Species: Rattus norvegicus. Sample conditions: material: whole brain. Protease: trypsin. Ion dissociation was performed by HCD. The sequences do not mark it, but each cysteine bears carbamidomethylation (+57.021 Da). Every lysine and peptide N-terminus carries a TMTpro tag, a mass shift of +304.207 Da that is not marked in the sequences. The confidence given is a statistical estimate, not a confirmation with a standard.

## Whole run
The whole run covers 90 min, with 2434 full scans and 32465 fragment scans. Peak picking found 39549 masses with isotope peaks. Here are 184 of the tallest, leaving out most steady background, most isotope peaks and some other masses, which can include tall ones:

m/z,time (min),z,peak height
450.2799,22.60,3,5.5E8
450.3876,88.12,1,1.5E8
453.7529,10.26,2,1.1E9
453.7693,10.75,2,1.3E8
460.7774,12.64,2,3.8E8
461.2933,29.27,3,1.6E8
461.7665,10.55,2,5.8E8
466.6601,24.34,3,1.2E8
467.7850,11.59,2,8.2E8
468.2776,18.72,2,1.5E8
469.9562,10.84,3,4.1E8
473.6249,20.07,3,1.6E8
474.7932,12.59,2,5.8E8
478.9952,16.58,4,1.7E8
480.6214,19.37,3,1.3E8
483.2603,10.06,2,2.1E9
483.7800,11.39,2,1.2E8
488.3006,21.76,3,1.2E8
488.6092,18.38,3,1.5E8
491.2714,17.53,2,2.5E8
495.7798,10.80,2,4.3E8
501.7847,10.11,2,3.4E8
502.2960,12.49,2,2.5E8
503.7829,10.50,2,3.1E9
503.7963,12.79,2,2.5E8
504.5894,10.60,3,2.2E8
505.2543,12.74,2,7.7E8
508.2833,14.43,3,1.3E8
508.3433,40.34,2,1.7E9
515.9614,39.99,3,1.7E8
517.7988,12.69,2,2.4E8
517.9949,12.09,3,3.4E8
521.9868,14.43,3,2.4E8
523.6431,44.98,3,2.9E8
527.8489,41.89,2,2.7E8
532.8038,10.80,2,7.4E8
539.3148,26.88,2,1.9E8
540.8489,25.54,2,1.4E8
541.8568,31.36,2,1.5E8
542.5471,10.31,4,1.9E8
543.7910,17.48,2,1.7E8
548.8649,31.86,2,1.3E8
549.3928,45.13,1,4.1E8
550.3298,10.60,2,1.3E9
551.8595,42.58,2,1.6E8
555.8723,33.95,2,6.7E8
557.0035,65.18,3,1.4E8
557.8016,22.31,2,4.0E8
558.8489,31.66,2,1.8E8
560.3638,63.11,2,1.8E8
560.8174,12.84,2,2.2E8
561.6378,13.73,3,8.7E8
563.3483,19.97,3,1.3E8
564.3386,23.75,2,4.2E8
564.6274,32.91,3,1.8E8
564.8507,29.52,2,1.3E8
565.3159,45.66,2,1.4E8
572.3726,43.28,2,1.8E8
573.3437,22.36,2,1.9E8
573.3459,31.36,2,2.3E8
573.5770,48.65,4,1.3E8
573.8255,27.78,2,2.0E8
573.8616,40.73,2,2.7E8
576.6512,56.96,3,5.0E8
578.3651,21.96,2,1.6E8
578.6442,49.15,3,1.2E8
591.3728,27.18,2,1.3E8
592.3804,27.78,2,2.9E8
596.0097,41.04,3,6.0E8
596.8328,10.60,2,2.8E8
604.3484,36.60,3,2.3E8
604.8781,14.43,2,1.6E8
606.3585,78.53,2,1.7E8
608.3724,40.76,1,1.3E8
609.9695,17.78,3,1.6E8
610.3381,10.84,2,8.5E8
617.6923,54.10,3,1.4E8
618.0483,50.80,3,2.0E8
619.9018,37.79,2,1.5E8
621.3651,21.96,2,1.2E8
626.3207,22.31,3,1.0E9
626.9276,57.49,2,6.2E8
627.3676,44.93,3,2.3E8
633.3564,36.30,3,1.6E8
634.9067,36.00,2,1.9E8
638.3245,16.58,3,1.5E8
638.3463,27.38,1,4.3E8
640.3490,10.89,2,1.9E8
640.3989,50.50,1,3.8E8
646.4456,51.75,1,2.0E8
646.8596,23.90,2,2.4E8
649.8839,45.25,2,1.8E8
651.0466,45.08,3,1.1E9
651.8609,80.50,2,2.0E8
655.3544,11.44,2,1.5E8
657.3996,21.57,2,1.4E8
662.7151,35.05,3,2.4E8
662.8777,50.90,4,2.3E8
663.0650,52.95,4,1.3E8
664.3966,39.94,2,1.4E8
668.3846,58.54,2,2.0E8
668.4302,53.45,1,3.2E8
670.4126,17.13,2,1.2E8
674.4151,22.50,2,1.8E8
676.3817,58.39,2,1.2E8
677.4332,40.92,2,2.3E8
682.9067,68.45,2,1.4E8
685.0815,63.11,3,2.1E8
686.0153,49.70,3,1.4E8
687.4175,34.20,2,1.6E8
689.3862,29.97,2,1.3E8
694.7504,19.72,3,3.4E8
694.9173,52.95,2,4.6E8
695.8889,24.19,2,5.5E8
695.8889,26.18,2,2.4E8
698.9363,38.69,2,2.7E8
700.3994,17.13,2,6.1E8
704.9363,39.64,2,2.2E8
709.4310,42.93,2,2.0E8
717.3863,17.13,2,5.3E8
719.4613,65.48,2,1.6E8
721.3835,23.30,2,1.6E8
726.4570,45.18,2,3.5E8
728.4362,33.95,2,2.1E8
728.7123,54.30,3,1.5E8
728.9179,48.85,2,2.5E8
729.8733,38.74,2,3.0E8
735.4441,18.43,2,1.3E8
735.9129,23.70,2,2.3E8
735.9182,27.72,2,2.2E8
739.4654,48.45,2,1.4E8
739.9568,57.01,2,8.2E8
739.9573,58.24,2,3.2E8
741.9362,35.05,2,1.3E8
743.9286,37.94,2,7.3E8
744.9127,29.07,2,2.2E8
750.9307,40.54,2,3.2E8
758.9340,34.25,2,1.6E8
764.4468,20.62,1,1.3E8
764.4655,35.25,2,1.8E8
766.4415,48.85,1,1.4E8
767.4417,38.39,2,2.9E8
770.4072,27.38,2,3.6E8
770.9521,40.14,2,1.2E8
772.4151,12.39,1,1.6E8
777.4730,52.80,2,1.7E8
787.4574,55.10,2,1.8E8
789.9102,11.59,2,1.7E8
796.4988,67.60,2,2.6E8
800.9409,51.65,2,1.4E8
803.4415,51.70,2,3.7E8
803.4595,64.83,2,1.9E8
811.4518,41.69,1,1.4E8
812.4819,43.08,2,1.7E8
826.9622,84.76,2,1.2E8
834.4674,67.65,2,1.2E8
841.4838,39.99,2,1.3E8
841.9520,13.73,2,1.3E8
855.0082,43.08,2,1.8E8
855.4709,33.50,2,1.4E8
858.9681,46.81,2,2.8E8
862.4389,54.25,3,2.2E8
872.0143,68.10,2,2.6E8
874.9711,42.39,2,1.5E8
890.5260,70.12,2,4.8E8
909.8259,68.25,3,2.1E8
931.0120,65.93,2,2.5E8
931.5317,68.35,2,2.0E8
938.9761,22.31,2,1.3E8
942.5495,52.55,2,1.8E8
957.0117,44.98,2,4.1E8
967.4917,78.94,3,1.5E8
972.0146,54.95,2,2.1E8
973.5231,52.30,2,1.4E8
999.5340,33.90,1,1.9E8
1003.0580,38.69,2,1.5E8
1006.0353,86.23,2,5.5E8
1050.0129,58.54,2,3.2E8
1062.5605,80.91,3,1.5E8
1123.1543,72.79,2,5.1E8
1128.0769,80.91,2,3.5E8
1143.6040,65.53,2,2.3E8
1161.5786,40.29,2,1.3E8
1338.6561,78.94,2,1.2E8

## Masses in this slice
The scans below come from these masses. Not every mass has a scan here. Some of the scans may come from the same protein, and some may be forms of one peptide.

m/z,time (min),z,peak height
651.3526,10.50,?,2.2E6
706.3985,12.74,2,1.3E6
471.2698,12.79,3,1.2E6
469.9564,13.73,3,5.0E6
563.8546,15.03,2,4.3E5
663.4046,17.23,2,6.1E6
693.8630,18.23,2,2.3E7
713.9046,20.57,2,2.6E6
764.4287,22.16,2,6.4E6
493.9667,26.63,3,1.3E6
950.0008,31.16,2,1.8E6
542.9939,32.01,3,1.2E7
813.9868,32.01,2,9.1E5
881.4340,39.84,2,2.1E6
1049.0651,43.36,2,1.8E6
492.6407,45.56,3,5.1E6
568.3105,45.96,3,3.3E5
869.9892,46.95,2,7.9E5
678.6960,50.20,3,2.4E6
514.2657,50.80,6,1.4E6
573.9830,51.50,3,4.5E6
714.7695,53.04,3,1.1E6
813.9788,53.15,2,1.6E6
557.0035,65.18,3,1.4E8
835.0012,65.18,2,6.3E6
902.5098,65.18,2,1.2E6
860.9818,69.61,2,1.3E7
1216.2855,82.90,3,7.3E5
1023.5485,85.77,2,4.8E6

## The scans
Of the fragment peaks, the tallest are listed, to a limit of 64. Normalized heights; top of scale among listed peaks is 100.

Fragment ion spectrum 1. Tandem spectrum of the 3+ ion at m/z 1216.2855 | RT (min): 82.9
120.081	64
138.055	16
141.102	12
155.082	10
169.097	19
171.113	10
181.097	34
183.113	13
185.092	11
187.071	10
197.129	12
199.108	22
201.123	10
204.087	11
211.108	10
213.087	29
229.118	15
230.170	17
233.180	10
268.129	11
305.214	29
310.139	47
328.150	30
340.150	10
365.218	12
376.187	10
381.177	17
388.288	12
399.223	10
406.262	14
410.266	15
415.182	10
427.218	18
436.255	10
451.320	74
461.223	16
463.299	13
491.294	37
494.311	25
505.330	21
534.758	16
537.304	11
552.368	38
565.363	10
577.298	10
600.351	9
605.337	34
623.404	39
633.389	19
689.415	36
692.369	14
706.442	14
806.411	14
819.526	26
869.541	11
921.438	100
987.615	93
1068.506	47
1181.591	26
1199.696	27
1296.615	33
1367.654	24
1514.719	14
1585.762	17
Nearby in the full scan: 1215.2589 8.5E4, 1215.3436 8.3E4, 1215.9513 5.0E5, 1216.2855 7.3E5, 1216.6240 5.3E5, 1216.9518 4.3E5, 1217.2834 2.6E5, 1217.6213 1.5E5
Proposed peptide: WNSNDFIDAFASPTEVEGVPDPAIM(ox)ATK
Confidence in the match: 0.90
Source protein: Membrane-associated phosphatidylinositol transfer protein 1 (Pitpnm1, Q5U2N3)
Fragment ions: 120.08 F immonium, 141.10 internal PA-CO, 169.10 internal PA, 171.11 internal PT-CO, 181.10 internal PT-H2O, 185.09 internal SP, 187.07 internal DA, 197.13 internal VP, 199.11 internal PT, 201.12 internal ID-CO, 213.09 internal PD, 229.12 internal ID, 305.21 tag ion, 310.14 internal PDP, 328.15 internal PTE, 376.19 internal DFI, 381.18 internal PDPA, 415.18 internal SPTE, 427.22 internal PTEV, 451.32 y_1, 463.30 a_1, 491.29 b_1, 552.37 y_2, 605.34 b_2, 623.40 y_3, 692.37 b_3, 706.44 y_4-CH4SO, 806.41 b_4, 819.53 y_5-CH4SO, 921.44 b_5, 987.62 y_7-CH4SO, 1068.51 b_6, 1181.59 b_7, 1199.70 y_9-CH4SO, 1296.62 b_8, 1367.65 b_9, 1514.72 b_10, 1585.76 b_11

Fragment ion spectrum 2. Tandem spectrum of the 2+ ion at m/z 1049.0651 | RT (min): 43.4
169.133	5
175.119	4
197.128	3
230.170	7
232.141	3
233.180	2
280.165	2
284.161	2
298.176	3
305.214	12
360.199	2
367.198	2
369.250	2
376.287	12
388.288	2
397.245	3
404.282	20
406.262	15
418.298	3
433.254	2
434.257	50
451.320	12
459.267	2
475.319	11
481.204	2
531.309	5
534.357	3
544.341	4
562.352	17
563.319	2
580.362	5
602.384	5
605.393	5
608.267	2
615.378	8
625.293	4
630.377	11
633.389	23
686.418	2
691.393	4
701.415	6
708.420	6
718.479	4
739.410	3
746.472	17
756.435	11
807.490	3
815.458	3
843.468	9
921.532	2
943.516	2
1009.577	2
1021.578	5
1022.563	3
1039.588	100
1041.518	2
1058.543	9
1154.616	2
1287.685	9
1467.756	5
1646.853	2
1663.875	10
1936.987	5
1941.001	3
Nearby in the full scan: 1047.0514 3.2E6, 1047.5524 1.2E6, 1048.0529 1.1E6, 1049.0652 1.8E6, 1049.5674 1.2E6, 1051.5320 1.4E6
Proposed peptide: EPVANQDPVSPSLVQGR
Confidence in the match: 0.99
Source protein: Muscarinic acetylcholine receptor M2 (Chrm2, P10980)
Fragment ions: 169.13 internal PV-CO, 175.12 y_1, 197.13 internal PV, 232.14 y_2, 280.17 internal PSL-H2O, 284.16 internal PVS, 298.18 internal PSL, 305.21 tag ion, 360.20 y_3, 397.25 internal PSLV, 406.26 a_1, 434.26 b_1, 459.27 y_4, 531.31 b_2, 602.38 a_3, 625.29 internal PVANQD, 630.38 b_3, 701.42 b_4, 739.41 y_7-NH3, 756.44 y_7, 815.46 b_5, 843.47 y_8, 943.52 b_6, 1021.58 y_10-H2O, 1022.56 y_10-NH3, 1039.59 y_10, 1041.52 b_7-NH3, 1058.54 b_7, 1154.62 y_11, 1467.76 y_14, 1646.85 y_16-NH3, 1663.88 y_16

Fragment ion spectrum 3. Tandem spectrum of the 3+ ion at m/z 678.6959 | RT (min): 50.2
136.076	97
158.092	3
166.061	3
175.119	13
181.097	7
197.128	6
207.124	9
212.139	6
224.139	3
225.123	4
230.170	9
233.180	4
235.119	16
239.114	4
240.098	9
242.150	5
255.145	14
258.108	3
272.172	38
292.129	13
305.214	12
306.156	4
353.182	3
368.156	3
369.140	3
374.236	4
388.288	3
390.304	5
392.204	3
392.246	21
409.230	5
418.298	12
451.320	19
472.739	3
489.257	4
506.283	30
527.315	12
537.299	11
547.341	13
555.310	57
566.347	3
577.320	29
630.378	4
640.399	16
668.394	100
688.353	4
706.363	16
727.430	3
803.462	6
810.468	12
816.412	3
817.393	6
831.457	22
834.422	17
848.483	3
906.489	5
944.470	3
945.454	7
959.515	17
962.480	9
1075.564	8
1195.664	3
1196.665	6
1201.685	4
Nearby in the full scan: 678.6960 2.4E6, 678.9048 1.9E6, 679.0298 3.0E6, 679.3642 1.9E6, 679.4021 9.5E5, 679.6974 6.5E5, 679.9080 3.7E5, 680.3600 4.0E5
Proposed peptide: SYLYQLQQEAPHPR
Confidence in the match: 0.99
Source protein: Chimaerin (Chn3, A0ABK0KWI1)
Fragment ions: 136.08 Y immonium, 158.09 y_1-NH3, 175.12 y_1, 207.12 internal PH-CO, 235.12 internal PH, 240.10 internal QE-H2O, 242.15 internal QL, 255.15 y_2-NH3, 258.11 internal QE, 272.17 y_2, 292.13 internal YQ, 305.21 tag ion, 306.16 internal APH, 392.20 y_3-NH3, 392.25 b_1, 409.23 y_3, 472.74 y_8-H2O++, 489.26 y_4-NH3, 506.28 y_4, 527.32 a_2, 537.30 b_2-H2O, 555.31 b_2, 577.32 y_5, 640.40 a_3, 668.39 b_3, 688.35 y_6-H2O, 706.36 y_6, 803.46 a_4, 816.41 y_7-H2O, 817.39 y_7-NH3, 831.46 b_4, 834.42 y_7, 944.47 y_8-H2O, 945.45 y_8-NH3, 959.52 b_5, 962.48 y_8, 1075.56 y_9

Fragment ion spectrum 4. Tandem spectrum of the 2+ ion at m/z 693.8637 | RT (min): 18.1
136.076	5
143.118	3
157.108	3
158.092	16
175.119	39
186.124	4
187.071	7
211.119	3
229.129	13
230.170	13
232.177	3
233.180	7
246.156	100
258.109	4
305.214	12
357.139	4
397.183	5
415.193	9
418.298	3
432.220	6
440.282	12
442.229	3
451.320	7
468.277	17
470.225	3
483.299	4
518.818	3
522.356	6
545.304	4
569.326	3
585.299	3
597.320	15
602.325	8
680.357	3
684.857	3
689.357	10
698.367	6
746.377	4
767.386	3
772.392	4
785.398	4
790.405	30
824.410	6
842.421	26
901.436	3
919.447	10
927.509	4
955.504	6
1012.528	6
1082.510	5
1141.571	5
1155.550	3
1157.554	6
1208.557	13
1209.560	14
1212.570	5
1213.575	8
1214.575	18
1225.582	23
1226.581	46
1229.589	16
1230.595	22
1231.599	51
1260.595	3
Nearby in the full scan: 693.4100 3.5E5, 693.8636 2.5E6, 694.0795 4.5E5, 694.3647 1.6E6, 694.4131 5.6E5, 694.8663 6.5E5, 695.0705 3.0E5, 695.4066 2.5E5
Proposed peptide: YETSGIGEAR
Confidence in the match: 0.99
Source protein: Syntaxin-binding protein 1 (Stxbp1, P61765)
Fragment ions: 136.08 Y immonium, 157.11 y_1-H2O, 158.09 y_1-NH3, 175.12 y_1, 187.07 internal GE, 229.13 y_2-NH3, 246.16 y_2, 258.11 internal GEA, 305.21 tag ion, 415.19 y_4-NH3, 432.22 y_4, 440.28 a_1, 468.28 b_1, 545.30 y_5, 569.33 a_2, 585.30 y_6-NH3, 597.32 b_2, 602.33 y_6, 680.36 b_3-H2O, 684.86 precursor-H2O++, 689.36 y_7, 698.37 b_3, 767.39 b_4-H2O, 772.39 y_8-H2O, 785.40 b_4, 790.41 y_8, 824.41 b_5-H2O, 842.42 b_5, 901.44 y_9-H2O, 919.45 y_9, 927.51 a_6, 955.50 b_6, 1012.53 b_7, 1141.57 b_8

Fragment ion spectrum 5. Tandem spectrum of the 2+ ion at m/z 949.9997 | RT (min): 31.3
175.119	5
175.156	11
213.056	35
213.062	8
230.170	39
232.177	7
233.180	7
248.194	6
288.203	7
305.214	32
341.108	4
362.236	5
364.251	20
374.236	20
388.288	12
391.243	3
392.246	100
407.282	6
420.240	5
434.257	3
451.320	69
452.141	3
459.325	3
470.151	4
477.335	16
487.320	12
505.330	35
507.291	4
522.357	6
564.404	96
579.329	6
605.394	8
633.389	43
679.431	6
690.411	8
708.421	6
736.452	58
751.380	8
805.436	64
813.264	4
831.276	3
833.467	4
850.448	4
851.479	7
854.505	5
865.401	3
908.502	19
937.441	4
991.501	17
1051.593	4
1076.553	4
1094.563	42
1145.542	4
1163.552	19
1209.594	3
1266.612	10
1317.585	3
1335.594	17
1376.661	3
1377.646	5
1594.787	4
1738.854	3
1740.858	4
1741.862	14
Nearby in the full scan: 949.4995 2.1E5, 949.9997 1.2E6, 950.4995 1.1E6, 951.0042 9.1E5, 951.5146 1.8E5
Proposed peptide: SIQGDGEGDGDLK
Confidence in the match: 0.99
Source protein: Beta-soluble NSF attachment protein (Napb, P85969)
Fragment ions: 305.21 tag ion, 364.25 a_1, 392.25 b_1, 451.32 y_1, 477.34 a_2, 487.32 b_2-H2O, 505.33 b_2, 564.40 y_2, 605.39 a_3, 633.39 b_3, 679.43 y_3, 690.41 b_4, 736.45 y_4, 805.44 b_5, 833.47 y_5-H2O, 851.48 y_5, 908.50 y_6, 991.50 b_7, 1076.55 y_8-H2O, 1094.56 y_8, 1145.54 b_9-H2O, 1163.55 b_9, 1209.59 y_9, 1266.61 y_10, 1317.59 b_11-H2O, 1335.59 b_11, 1376.66 y_11-H2O, 1377.65 y_11-NH3

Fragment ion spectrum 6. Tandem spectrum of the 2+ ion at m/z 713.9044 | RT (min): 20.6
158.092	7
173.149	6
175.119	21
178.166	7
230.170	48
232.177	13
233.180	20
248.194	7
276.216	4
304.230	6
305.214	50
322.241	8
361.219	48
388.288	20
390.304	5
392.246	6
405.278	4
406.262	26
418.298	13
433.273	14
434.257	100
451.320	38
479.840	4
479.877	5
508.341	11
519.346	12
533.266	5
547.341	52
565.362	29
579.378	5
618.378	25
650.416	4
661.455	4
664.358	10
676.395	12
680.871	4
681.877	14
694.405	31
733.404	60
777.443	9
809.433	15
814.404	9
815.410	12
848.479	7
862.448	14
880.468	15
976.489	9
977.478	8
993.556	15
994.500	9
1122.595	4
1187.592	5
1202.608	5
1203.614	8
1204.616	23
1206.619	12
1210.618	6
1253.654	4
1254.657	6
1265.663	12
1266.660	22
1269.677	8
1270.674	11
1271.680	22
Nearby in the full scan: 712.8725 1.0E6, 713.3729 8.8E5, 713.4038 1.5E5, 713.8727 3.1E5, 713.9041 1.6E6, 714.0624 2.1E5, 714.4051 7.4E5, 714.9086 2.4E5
Proposed peptide: ELADENK
Confidence in the match: 0.99
Source protein: Caveolae-associated protein 2 (Cavin2, Q66H98)
Fragment ions: 305.21 tag ion, 406.26 a_1, 434.26 b_1, 451.32 y_1, 519.35 a_2, 547.34 b_2, 565.36 y_2, 618.38 b_3, 676.40 y_3-H2O, 694.41 y_3, 733.40 b_4, 809.43 y_4, 862.45 b_5, 880.47 y_5, 976.49 b_6, 993.56 y_6

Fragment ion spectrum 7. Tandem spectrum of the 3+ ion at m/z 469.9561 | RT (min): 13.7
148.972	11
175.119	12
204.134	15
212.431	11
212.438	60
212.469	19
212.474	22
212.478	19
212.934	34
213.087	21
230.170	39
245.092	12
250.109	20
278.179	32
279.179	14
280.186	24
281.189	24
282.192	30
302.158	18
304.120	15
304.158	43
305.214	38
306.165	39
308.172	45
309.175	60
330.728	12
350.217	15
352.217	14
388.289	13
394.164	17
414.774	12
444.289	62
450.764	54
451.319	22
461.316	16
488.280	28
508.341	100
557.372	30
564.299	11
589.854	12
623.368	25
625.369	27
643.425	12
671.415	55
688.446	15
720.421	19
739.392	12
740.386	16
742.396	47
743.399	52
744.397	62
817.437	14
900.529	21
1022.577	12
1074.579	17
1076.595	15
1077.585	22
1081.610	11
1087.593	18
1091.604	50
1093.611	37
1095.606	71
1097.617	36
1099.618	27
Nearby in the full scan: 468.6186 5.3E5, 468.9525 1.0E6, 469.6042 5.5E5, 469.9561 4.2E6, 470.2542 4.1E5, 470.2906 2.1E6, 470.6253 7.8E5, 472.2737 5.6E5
Proposed peptide: RLNPDGK
Confidence in the match: 0.99
Source protein: DnaJ (Hsp40) homolog, subfamily B, member 1 (Predicted), isoform CRA_a (Dnajb1_predicted, A6IYD8)
Fragment ions: 305.21 tag ion, 450.76 b_5++, 451.32 y_1, 461.32 b_1, 508.34 y_2, 557.37 b_2-NH3, 623.37 y_3, 671.42 b_3-NH3, 688.45 b_3, 720.42 y_4, 817.44 y_5-NH3, 900.53 b_5

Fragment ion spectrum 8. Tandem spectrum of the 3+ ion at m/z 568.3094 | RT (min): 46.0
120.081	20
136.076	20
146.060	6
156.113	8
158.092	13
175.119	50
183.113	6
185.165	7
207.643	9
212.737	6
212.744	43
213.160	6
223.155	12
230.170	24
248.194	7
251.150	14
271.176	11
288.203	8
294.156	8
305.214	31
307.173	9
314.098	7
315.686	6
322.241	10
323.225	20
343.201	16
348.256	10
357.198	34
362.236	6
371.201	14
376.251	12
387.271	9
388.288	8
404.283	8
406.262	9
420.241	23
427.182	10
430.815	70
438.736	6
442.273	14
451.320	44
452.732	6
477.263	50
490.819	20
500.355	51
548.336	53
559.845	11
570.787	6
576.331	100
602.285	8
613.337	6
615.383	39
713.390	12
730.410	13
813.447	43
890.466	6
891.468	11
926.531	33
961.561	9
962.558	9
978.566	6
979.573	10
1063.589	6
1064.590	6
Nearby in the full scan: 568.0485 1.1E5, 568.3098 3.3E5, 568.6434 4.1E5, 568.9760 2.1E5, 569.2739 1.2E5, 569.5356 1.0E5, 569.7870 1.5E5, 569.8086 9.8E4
Proposed peptide: DGVHLM(ox)DDIVIR
Confidence in the match: 0.99
Source protein: 1,5-anhydro-D-fructose reductase (Akr1e2, Q5U1Y4)
Fragment ions: 158.09 y_1-NH3, 175.12 y_1, 185.17 internal IV-CO, 213.16 internal IV, 223.16 internal HL-CO, 251.15 internal HL, 271.18 y_2-NH3, 288.20 y_2, 294.16 internal GVH, 305.21 tag ion, 357.20 b_4++, 387.27 y_3, 420.24 b_1, 477.26 b_2, 500.36 y_4, 548.34 a_3, 576.33 b_3, 602.29 b_8++, 615.38 y_5, 713.39 b_4, 730.41 y_6, 813.45 y_7-CH4SO, 926.53 y_8-CH4SO, 1063.59 y_9-CH4SO, 1064.59 y_9-CH4SO 13C

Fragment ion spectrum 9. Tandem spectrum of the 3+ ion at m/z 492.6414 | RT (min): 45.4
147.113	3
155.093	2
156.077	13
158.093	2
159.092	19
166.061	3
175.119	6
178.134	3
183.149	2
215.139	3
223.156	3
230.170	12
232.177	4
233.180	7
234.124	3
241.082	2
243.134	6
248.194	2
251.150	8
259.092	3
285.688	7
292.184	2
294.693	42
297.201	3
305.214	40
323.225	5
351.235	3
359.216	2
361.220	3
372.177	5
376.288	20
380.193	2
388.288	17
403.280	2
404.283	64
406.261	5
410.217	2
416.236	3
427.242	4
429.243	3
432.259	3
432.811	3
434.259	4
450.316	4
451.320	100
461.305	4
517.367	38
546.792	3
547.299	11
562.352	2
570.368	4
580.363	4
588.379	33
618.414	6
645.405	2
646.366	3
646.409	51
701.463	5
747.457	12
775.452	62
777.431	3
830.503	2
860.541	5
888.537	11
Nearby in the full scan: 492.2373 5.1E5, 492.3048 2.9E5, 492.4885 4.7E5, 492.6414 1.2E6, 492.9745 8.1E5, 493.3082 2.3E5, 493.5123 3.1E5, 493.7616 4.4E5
Proposed peptide: VLEELHK
Confidence in the match: 0.99
Source protein: Isoform 2 of Tropomyosin alpha-1 chain (Tpm1, P04692-2) (or a close relative)
Fragment ions: 215.14 internal LE-CO, 223.16 internal LH-CO, 241.08 internal EE-H2O, 243.13 internal LE, 251.15 internal LH, 259.09 internal EE, 294.69 y_2++, 305.21 tag ion, 351.24 y_3++, 372.18 internal LEE, 376.29 a_1, 380.19 internal ELH, 404.28 b_1, 451.32 y_1, 517.37 b_2, 570.37 y_2-H2O, 588.38 y_2, 618.41 a_3, 646.41 b_3, 701.46 y_3, 747.46 a_4, 775.45 b_4, 830.50 y_4, 860.54 a_5, 888.54 b_5

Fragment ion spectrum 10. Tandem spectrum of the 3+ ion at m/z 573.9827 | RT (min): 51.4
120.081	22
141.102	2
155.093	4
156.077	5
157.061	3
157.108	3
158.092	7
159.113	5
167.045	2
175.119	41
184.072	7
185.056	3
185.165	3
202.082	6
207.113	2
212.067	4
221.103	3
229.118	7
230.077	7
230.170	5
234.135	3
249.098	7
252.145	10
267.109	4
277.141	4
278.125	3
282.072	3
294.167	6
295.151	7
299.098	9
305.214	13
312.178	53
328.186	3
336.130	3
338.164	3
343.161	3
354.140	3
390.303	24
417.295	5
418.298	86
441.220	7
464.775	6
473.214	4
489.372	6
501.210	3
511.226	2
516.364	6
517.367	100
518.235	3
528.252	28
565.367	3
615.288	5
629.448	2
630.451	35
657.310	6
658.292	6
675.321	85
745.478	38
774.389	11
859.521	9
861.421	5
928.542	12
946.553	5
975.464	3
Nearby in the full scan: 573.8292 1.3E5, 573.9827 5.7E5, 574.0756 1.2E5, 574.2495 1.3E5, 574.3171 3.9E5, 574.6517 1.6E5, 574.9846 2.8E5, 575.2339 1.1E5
Proposed peptide: IVLDNSVFSEHR
Confidence in the match: 0.99
Source protein: Clathrin heavy chain 1 (Cltc, P11442)
Fragment ions: 120.08 F immonium, 157.11 y_1-H2O, 158.09 y_1-NH3, 175.12 y_1, 184.07 internal NS-H2O, 202.08 internal NS, 229.12 internal LD, 230.08 internal DN, 249.10 internal EH-H2O, 267.11 internal EH, 294.17 y_2-H2O, 295.15 y_2-NH3, 305.21 tag ion, 312.18 y_2, 328.19 internal VLD, 336.13 internal SEH-H2O, 338.16 y_5++, 343.16 internal LDN, 354.14 internal SEH, 390.30 a_1, 418.30 b_1, 441.22 y_3, 489.37 a_2, 501.21 internal FSEH, 511.23 y_4-NH3, 517.37 b_2, 528.25 y_4, 630.45 b_3, 657.31 y_5-H2O, 658.29 y_5-NH3, 675.32 y_5, 745.48 b_4, 774.39 y_6, 859.52 b_5, 861.42 y_7, 928.54 b_6-H2O, 946.55 b_6, 975.46 y_8

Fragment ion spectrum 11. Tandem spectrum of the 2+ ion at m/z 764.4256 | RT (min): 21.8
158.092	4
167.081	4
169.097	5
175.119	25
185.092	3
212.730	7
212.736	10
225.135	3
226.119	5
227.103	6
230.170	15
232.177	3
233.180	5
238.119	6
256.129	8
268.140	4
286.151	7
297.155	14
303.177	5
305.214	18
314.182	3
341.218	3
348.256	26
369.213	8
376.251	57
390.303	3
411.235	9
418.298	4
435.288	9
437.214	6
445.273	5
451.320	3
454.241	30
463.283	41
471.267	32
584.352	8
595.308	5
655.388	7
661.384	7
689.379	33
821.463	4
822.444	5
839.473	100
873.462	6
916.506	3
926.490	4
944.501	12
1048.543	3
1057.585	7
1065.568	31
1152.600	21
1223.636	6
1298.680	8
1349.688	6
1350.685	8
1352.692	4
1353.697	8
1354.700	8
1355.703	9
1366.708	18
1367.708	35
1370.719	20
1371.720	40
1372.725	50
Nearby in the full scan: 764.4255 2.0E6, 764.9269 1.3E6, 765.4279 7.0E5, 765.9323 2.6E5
Proposed peptide: ASPEPSALPAQR
Confidence in the match: 0.99
Source protein: Membrane-associated phosphatidylinositol transfer protein 1 (Pitpnm1, Q5U2N3)
Fragment ions: 158.09 y_1-NH3, 167.08 internal SP-H2O, 169.10 internal PA, 175.12 y_1, 185.09 internal SP, 227.10 internal PE, 238.12 internal PSA-H2O, 256.13 internal PSA, 286.15 y_2-NH3, 297.16 internal PAQ, 303.18 y_2, 305.21 tag ion, 348.26 a_1, 369.21 internal PSAL, 376.25 b_1, 411.24 y_8-H2O++, 435.29 a_2, 445.27 b_2-H2O, 454.24 y_4-NH3, 463.28 b_2, 471.27 y_4, 584.35 y_5, 595.31 internal PEPSAL, 655.39 y_6, 661.38 a_4, 689.38 b_4, 821.46 y_8-H2O, 822.44 y_8-NH3, 839.47 y_8, 873.46 b_6, 916.51 a_7, 926.49 b_7-H2O, 944.50 b_7, 1048.54 y_10-NH3, 1057.59 b_8, 1065.57 y_10, 1152.60 y_11

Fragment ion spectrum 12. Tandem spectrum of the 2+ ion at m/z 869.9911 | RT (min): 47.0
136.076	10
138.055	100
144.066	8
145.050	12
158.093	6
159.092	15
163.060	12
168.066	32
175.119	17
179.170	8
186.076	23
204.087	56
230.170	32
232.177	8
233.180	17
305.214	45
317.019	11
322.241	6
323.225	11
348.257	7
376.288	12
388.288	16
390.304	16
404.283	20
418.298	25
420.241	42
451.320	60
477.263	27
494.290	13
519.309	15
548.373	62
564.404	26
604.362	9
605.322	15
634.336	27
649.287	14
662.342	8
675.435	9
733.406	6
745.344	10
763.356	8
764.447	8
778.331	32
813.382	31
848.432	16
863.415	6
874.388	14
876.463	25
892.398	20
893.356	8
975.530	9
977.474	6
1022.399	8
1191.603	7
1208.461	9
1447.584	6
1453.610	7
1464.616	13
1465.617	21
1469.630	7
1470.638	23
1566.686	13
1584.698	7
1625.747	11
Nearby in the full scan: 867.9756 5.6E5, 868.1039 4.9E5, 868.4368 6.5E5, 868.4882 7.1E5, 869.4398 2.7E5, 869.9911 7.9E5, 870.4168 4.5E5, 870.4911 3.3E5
Proposed peptide: VDDLEVSEPK
Confidence in the match: 0.99
Source protein: NAD-dependent protein deacetylase sirtuin-1 (Sirt1, A0A0G2JZ79)
Fragment ions: 305.21 tag ion, 376.29 a_1, 404.28 b_1, 451.32 y_1, 519.31 b_2, 548.37 y_2, 634.34 b_3, 764.45 y_4, 876.46 b_5, 975.53 b_6, 1191.60 b_8

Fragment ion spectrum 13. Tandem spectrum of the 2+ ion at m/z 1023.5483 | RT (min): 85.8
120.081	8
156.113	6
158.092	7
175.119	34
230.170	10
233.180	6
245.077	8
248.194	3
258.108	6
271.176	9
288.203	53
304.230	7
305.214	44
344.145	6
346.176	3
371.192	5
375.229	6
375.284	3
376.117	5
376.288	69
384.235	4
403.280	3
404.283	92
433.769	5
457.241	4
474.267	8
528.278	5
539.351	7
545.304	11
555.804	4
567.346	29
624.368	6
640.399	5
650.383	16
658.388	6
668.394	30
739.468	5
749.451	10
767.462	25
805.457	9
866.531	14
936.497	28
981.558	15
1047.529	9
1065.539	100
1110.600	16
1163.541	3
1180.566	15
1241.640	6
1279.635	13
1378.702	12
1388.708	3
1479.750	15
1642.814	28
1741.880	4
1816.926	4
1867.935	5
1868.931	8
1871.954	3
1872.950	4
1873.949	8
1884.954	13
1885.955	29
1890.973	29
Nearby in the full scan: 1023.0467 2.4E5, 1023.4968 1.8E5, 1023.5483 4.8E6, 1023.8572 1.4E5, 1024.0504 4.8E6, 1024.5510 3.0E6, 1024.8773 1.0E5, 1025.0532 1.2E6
Proposed peptide: VYTVVDEMFLAGEIR
Confidence in the match: 0.99
Source protein: AP-2 complex subunit sigma (Ap2s1, P62744)
Fragment ions: 120.08 F immonium, 158.09 y_1-NH3, 175.12 y_1, 245.08 internal DE, 258.11 internal AGE, 271.18 y_2-NH3, 288.20 y_2, 305.21 tag ion, 344.15 internal VDE, 371.19 internal LAGE, 376.12 internal DEM, 376.29 a_1, 404.28 b_1, 457.24 y_4-NH3, 474.27 y_4, 528.28 y_5-NH3, 539.35 a_2, 545.30 y_5, 567.35 b_2, 640.40 a_3, 650.38 b_3-H2O, 658.39 y_6, 668.39 b_3, 739.47 a_4, 749.45 b_4-H2O, 767.46 b_4, 805.46 y_7, 866.53 b_5, 936.50 y_8, 981.56 b_6, 1047.53 y_9-H2O, 1065.54 y_9, 1110.60 b_7, 1163.54 y_10-NH3, 1180.57 y_10, 1241.64 b_8, 1279.64 y_11, 1378.70 y_12, 1388.71 b_9, 1479.75 y_13, 1642.81 y_14

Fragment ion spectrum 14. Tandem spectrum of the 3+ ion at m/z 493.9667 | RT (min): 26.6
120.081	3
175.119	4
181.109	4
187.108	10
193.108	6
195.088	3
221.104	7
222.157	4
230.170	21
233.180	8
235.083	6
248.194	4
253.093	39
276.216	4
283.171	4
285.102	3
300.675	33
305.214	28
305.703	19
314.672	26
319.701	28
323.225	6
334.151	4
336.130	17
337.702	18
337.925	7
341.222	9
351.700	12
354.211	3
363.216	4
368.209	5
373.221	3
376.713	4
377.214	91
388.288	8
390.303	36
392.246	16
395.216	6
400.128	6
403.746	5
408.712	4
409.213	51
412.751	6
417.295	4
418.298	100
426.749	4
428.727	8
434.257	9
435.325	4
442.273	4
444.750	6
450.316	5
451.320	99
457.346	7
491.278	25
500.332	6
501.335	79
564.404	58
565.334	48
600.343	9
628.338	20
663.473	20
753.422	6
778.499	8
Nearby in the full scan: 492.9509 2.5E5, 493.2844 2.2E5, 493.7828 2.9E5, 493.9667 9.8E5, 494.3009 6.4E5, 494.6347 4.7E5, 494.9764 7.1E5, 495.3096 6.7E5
Proposed peptide: IM(ox)HDVIK
Confidence in the match: 0.99
Source protein: Syntaxin-binding protein 1 (Stxbp1, P61765)
Fragment ions: 305.21 tag ion, 351.70 b_3++, 390.30 a_1, 400.13 internal M(ox)HD, 409.21 b_4++, 418.30 b_1, 451.32 y_1, 501.34 b_2-CH4SO, 564.40 y_2, 565.33 b_2, 663.47 y_3, 753.42 b_4-CH4SO, 778.50 y_4

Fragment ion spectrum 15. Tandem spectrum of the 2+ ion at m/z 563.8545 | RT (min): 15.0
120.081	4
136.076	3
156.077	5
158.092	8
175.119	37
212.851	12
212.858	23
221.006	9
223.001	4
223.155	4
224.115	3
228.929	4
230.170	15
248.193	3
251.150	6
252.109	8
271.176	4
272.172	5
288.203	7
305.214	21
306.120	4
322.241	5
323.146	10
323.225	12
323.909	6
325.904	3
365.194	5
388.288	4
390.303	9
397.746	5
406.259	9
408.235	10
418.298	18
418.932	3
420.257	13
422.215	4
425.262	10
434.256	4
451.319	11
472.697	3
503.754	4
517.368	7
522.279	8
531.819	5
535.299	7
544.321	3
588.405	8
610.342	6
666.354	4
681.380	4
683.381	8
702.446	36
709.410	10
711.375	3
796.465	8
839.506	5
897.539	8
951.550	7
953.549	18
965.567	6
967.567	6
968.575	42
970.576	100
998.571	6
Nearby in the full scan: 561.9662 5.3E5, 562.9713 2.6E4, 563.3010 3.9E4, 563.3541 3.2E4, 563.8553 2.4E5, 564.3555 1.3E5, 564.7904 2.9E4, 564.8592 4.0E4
Proposed peptide: IVANHIR
Confidence in the match: 0.99
Source protein: Dynamin-3 (Dnm3, Q08877)
Fragment ions: 158.09 y_1-NH3, 175.12 y_1, 271.18 y_2-NH3, 288.20 y_2, 305.21 tag ion, 323.15 internal ANH, 365.19 internal NHI, 390.30 a_1, 408.24 y_3-NH3, 418.30 b_1, 420.26 b_5++, 422.22 internal VANH, 425.26 y_3, 517.37 b_2, 522.28 y_4-NH3, 588.41 b_3, 610.34 y_5, 702.45 b_4, 709.41 y_6, 839.51 b_5

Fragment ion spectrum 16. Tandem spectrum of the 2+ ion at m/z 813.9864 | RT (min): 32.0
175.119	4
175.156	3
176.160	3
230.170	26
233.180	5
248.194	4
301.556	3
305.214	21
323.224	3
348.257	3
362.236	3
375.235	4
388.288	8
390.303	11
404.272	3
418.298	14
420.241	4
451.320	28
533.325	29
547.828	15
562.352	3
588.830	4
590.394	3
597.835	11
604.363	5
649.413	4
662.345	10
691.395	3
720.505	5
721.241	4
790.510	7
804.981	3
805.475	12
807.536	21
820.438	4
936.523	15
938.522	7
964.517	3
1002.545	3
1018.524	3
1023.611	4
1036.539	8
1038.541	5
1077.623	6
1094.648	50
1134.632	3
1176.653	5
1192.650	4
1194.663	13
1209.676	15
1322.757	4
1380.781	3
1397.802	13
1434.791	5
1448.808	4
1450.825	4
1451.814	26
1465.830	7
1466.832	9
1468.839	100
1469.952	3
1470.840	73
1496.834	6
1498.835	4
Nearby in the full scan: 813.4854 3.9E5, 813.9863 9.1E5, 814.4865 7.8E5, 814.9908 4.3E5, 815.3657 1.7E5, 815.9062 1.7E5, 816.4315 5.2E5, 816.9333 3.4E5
Proposed peptide: LDASESLRK
Confidence in the match: 0.99
Source protein: Clathrin heavy chain 1 (Cltc, P11442)
Fragment ions: 305.21 tag ion, 390.30 a_1, 404.27 y_4++, 418.30 b_1, 451.32 y_1, 533.33 b_2, 547.83 y_7++, 588.83 b_8++, 590.39 y_2-NH3, 604.36 b_3, 691.40 b_4, 720.51 y_3, 790.51 y_4-NH3, 804.98 precursor-H2O++, 805.48 precursor-NH3++, 807.54 y_4, 820.44 b_5, 1002.55 b_7-H2O, 1023.61 y_6, 1077.62 y_7-NH3, 1094.65 y_7, 1176.65 b_8, 1192.65 y_8-NH3, 1209.68 y_8

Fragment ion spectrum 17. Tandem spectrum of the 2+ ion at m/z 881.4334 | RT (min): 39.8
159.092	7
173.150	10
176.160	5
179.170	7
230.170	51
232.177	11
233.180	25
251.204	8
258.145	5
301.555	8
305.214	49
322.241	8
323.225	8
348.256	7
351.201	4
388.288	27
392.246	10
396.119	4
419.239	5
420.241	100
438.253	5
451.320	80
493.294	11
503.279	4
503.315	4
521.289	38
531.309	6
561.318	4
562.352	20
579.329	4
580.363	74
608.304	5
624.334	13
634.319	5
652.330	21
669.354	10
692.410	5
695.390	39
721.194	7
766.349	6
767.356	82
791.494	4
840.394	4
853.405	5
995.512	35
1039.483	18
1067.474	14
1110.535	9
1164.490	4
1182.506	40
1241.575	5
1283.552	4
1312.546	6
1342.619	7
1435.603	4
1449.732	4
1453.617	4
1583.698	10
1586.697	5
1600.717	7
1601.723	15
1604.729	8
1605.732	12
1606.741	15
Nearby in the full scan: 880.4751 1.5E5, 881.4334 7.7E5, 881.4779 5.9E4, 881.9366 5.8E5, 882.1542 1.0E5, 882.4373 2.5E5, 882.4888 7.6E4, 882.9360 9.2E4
Proposed peptide: DTMDNWDEK
Confidence in the match: 0.99
Source protein: Zinc finger CCCH domain-containing protein 15 (Zc3h15, Q6U6G5)
Fragment ions: 159.09 W immonium, 305.21 tag ion, 392.25 a_1, 420.24 b_1, 451.32 y_1, 493.29 a_2, 503.28 b_2-H2O, 521.29 b_2, 562.35 y_2-H2O, 580.36 y_2, 624.33 a_3, 634.32 b_3-H2O, 652.33 b_3, 695.39 y_3, 767.36 b_4, 995.51 y_5, 1039.48 a_6, 1067.47 b_6, 1110.54 y_6, 1164.49 b_7-H2O, 1182.51 b_7, 1241.58 y_7, 1342.62 y_8

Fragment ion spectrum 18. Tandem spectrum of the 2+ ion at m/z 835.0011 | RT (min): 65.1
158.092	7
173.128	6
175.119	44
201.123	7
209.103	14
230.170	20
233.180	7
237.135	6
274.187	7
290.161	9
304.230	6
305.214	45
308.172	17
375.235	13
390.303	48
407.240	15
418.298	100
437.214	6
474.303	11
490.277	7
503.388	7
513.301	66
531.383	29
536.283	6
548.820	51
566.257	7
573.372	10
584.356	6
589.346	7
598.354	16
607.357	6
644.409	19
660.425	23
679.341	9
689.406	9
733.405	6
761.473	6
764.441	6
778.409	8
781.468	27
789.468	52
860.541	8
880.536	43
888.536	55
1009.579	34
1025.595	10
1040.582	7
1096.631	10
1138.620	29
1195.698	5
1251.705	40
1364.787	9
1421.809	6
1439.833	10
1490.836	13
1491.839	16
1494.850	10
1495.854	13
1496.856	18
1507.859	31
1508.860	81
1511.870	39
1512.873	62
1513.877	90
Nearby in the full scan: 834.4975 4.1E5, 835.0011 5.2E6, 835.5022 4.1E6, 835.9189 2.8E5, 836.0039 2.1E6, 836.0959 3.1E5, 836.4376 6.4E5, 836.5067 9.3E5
Proposed peptide: LIEEVHAVVTVR
Confidence in the match: 0.99
Source protein: AP-2 complex subunit sigma (Ap2s1, P62744)
Fragment ions: 158.09 y_1-NH3, 173.13 internal VT-CO, 175.12 y_1, 201.12 internal VT, 209.10 internal HA, 237.14 internal VH, 274.19 y_2, 305.21 tag ion, 308.17 internal VHA, 375.24 y_3, 390.30 a_1, 407.24 internal VHAV, 418.30 b_1, 437.21 internal EVHA, 474.30 y_4, 503.39 a_2, 513.30 b_6++, 531.38 b_2, 548.82 b_7++, 573.37 y_5, 589.35 b_8-H2O++, 598.35 b_8++, 644.41 y_6, 660.43 b_3, 689.41 b_10-H2O++, 761.47 a_4, 764.44 y_7-NH3, 781.47 y_7, 789.47 b_4, 860.54 a_5, 880.54 y_8, 888.54 b_5, 1009.58 y_9, 1025.60 b_6, 1096.63 b_7, 1138.62 y_10, 1195.70 b_8, 1251.71 y_11

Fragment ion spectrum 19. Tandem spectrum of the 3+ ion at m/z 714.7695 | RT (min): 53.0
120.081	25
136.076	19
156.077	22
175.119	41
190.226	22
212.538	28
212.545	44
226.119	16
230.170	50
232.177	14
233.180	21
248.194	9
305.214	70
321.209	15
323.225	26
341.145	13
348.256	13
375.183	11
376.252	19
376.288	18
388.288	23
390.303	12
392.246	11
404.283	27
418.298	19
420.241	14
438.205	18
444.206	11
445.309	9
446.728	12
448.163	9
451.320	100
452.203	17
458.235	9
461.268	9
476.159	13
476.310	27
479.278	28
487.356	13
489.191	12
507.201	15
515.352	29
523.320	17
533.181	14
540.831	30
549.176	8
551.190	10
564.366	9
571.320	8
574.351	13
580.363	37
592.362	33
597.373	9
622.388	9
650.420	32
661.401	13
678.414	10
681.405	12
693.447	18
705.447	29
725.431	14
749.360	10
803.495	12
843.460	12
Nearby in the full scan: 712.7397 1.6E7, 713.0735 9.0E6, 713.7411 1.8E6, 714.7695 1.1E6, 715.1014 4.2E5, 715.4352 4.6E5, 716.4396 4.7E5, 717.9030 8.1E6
Proposed peptide: VKDEIQQLEK
Confidence in the match: 0.99
Source protein: Coiled-coil domain-containing protein 39 (Ccdc39, D3Z8K2)
Fragment ions: 305.21 tag ion, 376.29 a_1, 404.28 b_1, 451.32 y_1, 476.31 b_3++, 540.83 b_4++, 580.36 y_2, 597.37 b_5++, 661.40 b_6++, 693.45 y_3, 725.43 b_7++, 803.50 y_4-H2O

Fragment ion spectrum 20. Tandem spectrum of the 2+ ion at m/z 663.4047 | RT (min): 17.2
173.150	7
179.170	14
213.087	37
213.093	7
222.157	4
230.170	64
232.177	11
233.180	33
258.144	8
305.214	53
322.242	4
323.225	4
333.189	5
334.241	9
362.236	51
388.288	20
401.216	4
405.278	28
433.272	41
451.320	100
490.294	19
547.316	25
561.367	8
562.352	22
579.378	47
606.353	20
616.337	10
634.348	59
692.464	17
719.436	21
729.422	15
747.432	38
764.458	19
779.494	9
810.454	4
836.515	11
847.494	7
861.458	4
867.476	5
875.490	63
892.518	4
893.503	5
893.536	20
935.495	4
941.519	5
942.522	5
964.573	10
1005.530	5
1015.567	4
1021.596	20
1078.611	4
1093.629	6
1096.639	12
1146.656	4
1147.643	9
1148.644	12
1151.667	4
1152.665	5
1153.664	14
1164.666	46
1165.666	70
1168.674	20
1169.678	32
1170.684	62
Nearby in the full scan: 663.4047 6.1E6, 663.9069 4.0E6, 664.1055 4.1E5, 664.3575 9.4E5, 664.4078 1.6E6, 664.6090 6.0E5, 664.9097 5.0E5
Proposed peptide: GAGGSLQK
Confidence in the match: 0.99
Source protein: Secretory carrier-associated membrane protein 4 (Scamp4, Q9ET20)
Fragment ions: 258.14 internal GSL, 305.21 tag ion, 334.24 a_1, 362.24 b_1, 405.28 a_2, 433.27 b_2, 451.32 y_1, 490.29 b_3, 547.32 b_4, 561.37 y_2-H2O, 562.35 y_2-NH3, 579.38 y_2, 606.35 a_5, 616.34 b_5-H2O, 634.35 b_5, 692.46 y_3, 719.44 a_6, 729.42 b_6-H2O, 747.43 b_6, 779.49 y_4, 836.52 y_5, 847.49 a_7, 875.49 b_7, 893.54 y_6, 964.57 y_7

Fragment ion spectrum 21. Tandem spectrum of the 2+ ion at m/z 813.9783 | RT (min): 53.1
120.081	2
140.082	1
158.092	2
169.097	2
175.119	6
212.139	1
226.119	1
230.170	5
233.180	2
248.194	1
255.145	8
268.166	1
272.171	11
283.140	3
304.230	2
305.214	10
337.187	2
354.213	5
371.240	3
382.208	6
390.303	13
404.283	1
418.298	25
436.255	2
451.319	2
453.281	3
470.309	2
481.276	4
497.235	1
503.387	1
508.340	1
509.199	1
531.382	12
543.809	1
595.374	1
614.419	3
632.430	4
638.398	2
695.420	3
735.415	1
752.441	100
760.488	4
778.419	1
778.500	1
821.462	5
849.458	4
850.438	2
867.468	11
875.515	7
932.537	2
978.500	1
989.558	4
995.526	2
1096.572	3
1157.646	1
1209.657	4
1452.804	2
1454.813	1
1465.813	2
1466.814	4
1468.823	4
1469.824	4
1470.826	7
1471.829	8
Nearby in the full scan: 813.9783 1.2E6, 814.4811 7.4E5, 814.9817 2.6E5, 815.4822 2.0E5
Proposed peptide: LLTQDGGPAVVPR
Confidence in the match: 0.99
Source protein: Iron-sulfur cluster assembly factor IBA57, mitochondrial (Iba57, D4ADG2)
Fragment ions: 158.09 y_1-NH3, 169.10 internal PA, 175.12 y_1, 226.12 internal GPA, 255.15 y_2-NH3, 268.17 internal PAV, 272.17 y_2, 283.14 internal GGPA, 305.21 tag ion, 354.21 y_3-NH3, 371.24 y_3, 390.30 a_1, 418.30 b_1, 453.28 y_4-NH3, 470.31 y_4, 503.39 a_2, 531.38 b_2, 614.42 b_3-H2O, 632.43 b_3, 638.40 y_6, 695.42 y_7, 735.42 y_8-NH3, 752.44 y_8, 760.49 b_4, 849.46 y_9-H2O, 850.44 y_9-NH3, 867.47 y_9, 875.52 b_5, 932.54 b_6, 978.50 y_10-NH3, 989.56 b_7, 995.53 y_10, 1096.57 y_11, 1157.65 b_9, 1209.66 y_12

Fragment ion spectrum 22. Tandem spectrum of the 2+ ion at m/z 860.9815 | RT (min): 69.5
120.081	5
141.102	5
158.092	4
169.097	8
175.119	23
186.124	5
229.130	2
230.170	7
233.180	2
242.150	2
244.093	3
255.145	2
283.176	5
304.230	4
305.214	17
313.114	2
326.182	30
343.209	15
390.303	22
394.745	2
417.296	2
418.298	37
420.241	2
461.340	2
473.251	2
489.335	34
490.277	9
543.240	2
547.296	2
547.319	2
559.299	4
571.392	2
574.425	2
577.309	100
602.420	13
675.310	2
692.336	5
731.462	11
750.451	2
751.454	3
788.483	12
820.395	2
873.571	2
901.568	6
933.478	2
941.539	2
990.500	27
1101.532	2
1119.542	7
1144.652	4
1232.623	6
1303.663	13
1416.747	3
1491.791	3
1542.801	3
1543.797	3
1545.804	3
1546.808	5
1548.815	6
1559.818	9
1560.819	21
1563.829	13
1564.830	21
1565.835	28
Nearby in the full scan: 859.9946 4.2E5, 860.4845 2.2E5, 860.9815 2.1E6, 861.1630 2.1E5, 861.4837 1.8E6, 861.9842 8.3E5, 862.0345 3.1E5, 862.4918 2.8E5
Proposed peptide: LAIEGLQDSFPAR
Confidence in the match: 0.99
Source protein: Clavesin-1 (Clvs1, A6JFQ6) (or a close relative)
Fragment ions: 120.08 F immonium, 141.10 internal PA-CO, 158.09 y_1-NH3, 169.10 internal PA, 175.12 y_1, 229.13 y_2-NH3, 242.15 internal LQ, 244.09 internal QD, 305.21 tag ion, 326.18 y_3-NH3, 343.21 y_3, 390.30 a_1, 418.30 b_1, 461.34 a_2, 473.25 y_4-NH3, 489.34 b_2, 490.28 y_4, 559.30 y_5-H2O, 574.43 a_3, 577.31 y_5, 602.42 b_3, 675.31 y_6-NH3, 692.34 y_6, 731.46 b_4, 788.48 b_5, 820.40 y_7, 873.57 a_6, 901.57 b_6, 933.48 y_8, 990.50 y_9, 1101.53 y_10-H2O, 1119.54 y_10, 1144.65 b_8, 1232.62 y_11, 1303.66 y_12

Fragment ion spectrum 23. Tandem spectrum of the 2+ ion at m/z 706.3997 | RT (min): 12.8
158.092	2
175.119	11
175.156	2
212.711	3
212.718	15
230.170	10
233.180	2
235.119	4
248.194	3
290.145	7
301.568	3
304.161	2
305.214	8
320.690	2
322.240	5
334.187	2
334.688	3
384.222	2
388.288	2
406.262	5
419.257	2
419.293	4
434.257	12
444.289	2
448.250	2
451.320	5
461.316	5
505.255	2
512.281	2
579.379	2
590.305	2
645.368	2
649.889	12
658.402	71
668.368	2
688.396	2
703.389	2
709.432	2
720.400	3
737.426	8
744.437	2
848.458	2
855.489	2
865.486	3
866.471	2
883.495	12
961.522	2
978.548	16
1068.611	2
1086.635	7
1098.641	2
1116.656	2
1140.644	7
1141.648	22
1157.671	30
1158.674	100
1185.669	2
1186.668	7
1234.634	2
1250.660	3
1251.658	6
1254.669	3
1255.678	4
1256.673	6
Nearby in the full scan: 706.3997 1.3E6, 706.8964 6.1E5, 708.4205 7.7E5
Proposed peptide: EPHVQQITR
Confidence in the match: 0.90
Source protein: Peroxynitrite isomerase THAP4 (Thap4, Q642B6)
Fragment ions: 158.09 y_1-NH3, 175.12 y_1, 305.21 tag ion, 384.22 b_4++, 406.26 a_1, 434.26 b_1, 448.25 b_5++, 512.28 b_6++, 645.37 y_5, 668.37 b_3, 744.44 y_6, 961.52 y_8-NH3, 978.55 y_8

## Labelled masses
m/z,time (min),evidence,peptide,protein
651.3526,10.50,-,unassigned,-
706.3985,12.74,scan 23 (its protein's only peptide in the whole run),EPHVQQITR,Thap4 (rests on one peptide)
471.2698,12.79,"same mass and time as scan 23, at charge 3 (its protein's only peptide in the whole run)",EPHVQQITR,Thap4 (rests on one peptide)
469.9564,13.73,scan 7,RLNPDGK,"DnaJ (Hsp40) homolog, subfamily B, member 1 (Predicted), isoform CRA_a (A6IYD8)"
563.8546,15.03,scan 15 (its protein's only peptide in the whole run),IVANHIR,Dnm3 (rests on one peptide)
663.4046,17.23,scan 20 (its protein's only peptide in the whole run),GAGGSLQK,Scamp4 (rests on one peptide)
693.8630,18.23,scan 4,YETSGIGEAR,Stxbp1
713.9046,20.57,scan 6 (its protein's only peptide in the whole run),ELADENK,Cavin2 (rests on one peptide)
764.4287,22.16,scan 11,ASPEPSALPAQR,Pitpnm1
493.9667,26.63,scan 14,IM(ox)HDVIK,Stxbp1
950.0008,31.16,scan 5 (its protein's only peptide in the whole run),SIQGDGEGDGDLK,Napb (rests on one peptide)
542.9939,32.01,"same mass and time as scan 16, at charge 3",LDASESLRK,Cltc
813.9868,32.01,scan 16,LDASESLRK,Cltc
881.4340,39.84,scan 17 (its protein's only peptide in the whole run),DTMDNWDEK,Zc3h15 (rests on one peptide)
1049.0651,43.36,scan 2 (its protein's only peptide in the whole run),EPVANQDPVSPSLVQGR,Chrm2 (rests on one peptide)
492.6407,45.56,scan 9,VLEELHK,Tpm1 (or a close relative)
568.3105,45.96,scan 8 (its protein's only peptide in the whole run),DGVHLM(ox)DDIVIR,Akr1e2 (rests on one peptide)
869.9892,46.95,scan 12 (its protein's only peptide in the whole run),VDDLEVSEPK,Sirt1 (rests on one peptide)
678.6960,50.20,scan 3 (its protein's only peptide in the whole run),SYLYQLQQEAPHPR,Chn3 (rests on one peptide)
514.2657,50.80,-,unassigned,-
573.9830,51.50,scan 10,IVLDNSVFSEHR,Cltc
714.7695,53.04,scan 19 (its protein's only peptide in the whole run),VKDEIQQLEK,Ccdc39 (rests on one peptide)
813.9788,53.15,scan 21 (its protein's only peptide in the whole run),LLTQDGGPAVVPR,Iba57 (rests on one peptide)
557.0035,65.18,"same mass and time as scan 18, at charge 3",LIEEVHAVVTVR,Ap2s1
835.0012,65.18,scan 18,LIEEVHAVVTVR,Ap2s1
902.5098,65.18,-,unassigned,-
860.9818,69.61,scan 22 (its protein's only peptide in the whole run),LAIEGLQDSFPAR,Clvs1 (or a close relative) (rests on one peptide)
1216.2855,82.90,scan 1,WNSNDFIDAFASPTEVEGVPDPAIM(ox)ATK,Pitpnm1
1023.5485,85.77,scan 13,VYTVVDEMFLAGEIR,Ap2s1

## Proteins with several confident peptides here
- Scans 1 and 11: 2 peptides of Membrane-associated phosphatidylinositol transfer protein 1 (Pitpnm1, Q5U2N3). These scans cover residues 371-398 and 620-631 of its 1242 residues.
- Scans 4 and 14: 2 peptides of Syntaxin-binding protein 1 (Stxbp1, P61765). These scans cover residues 14-20 and 266-275 of its 594 residues.
- Scans 10 and 16: 2 peptides of Clathrin heavy chain 1 (Cltc, P11442). These scans cover residues 1011-1022 and 1613-1621 of its 1675 residues.
- Scans 13 and 18: 2 peptides of AP-2 complex subunit sigma (Ap2s1, P62744). These scans cover residues 31-42 and 110-124 of its 142 residues.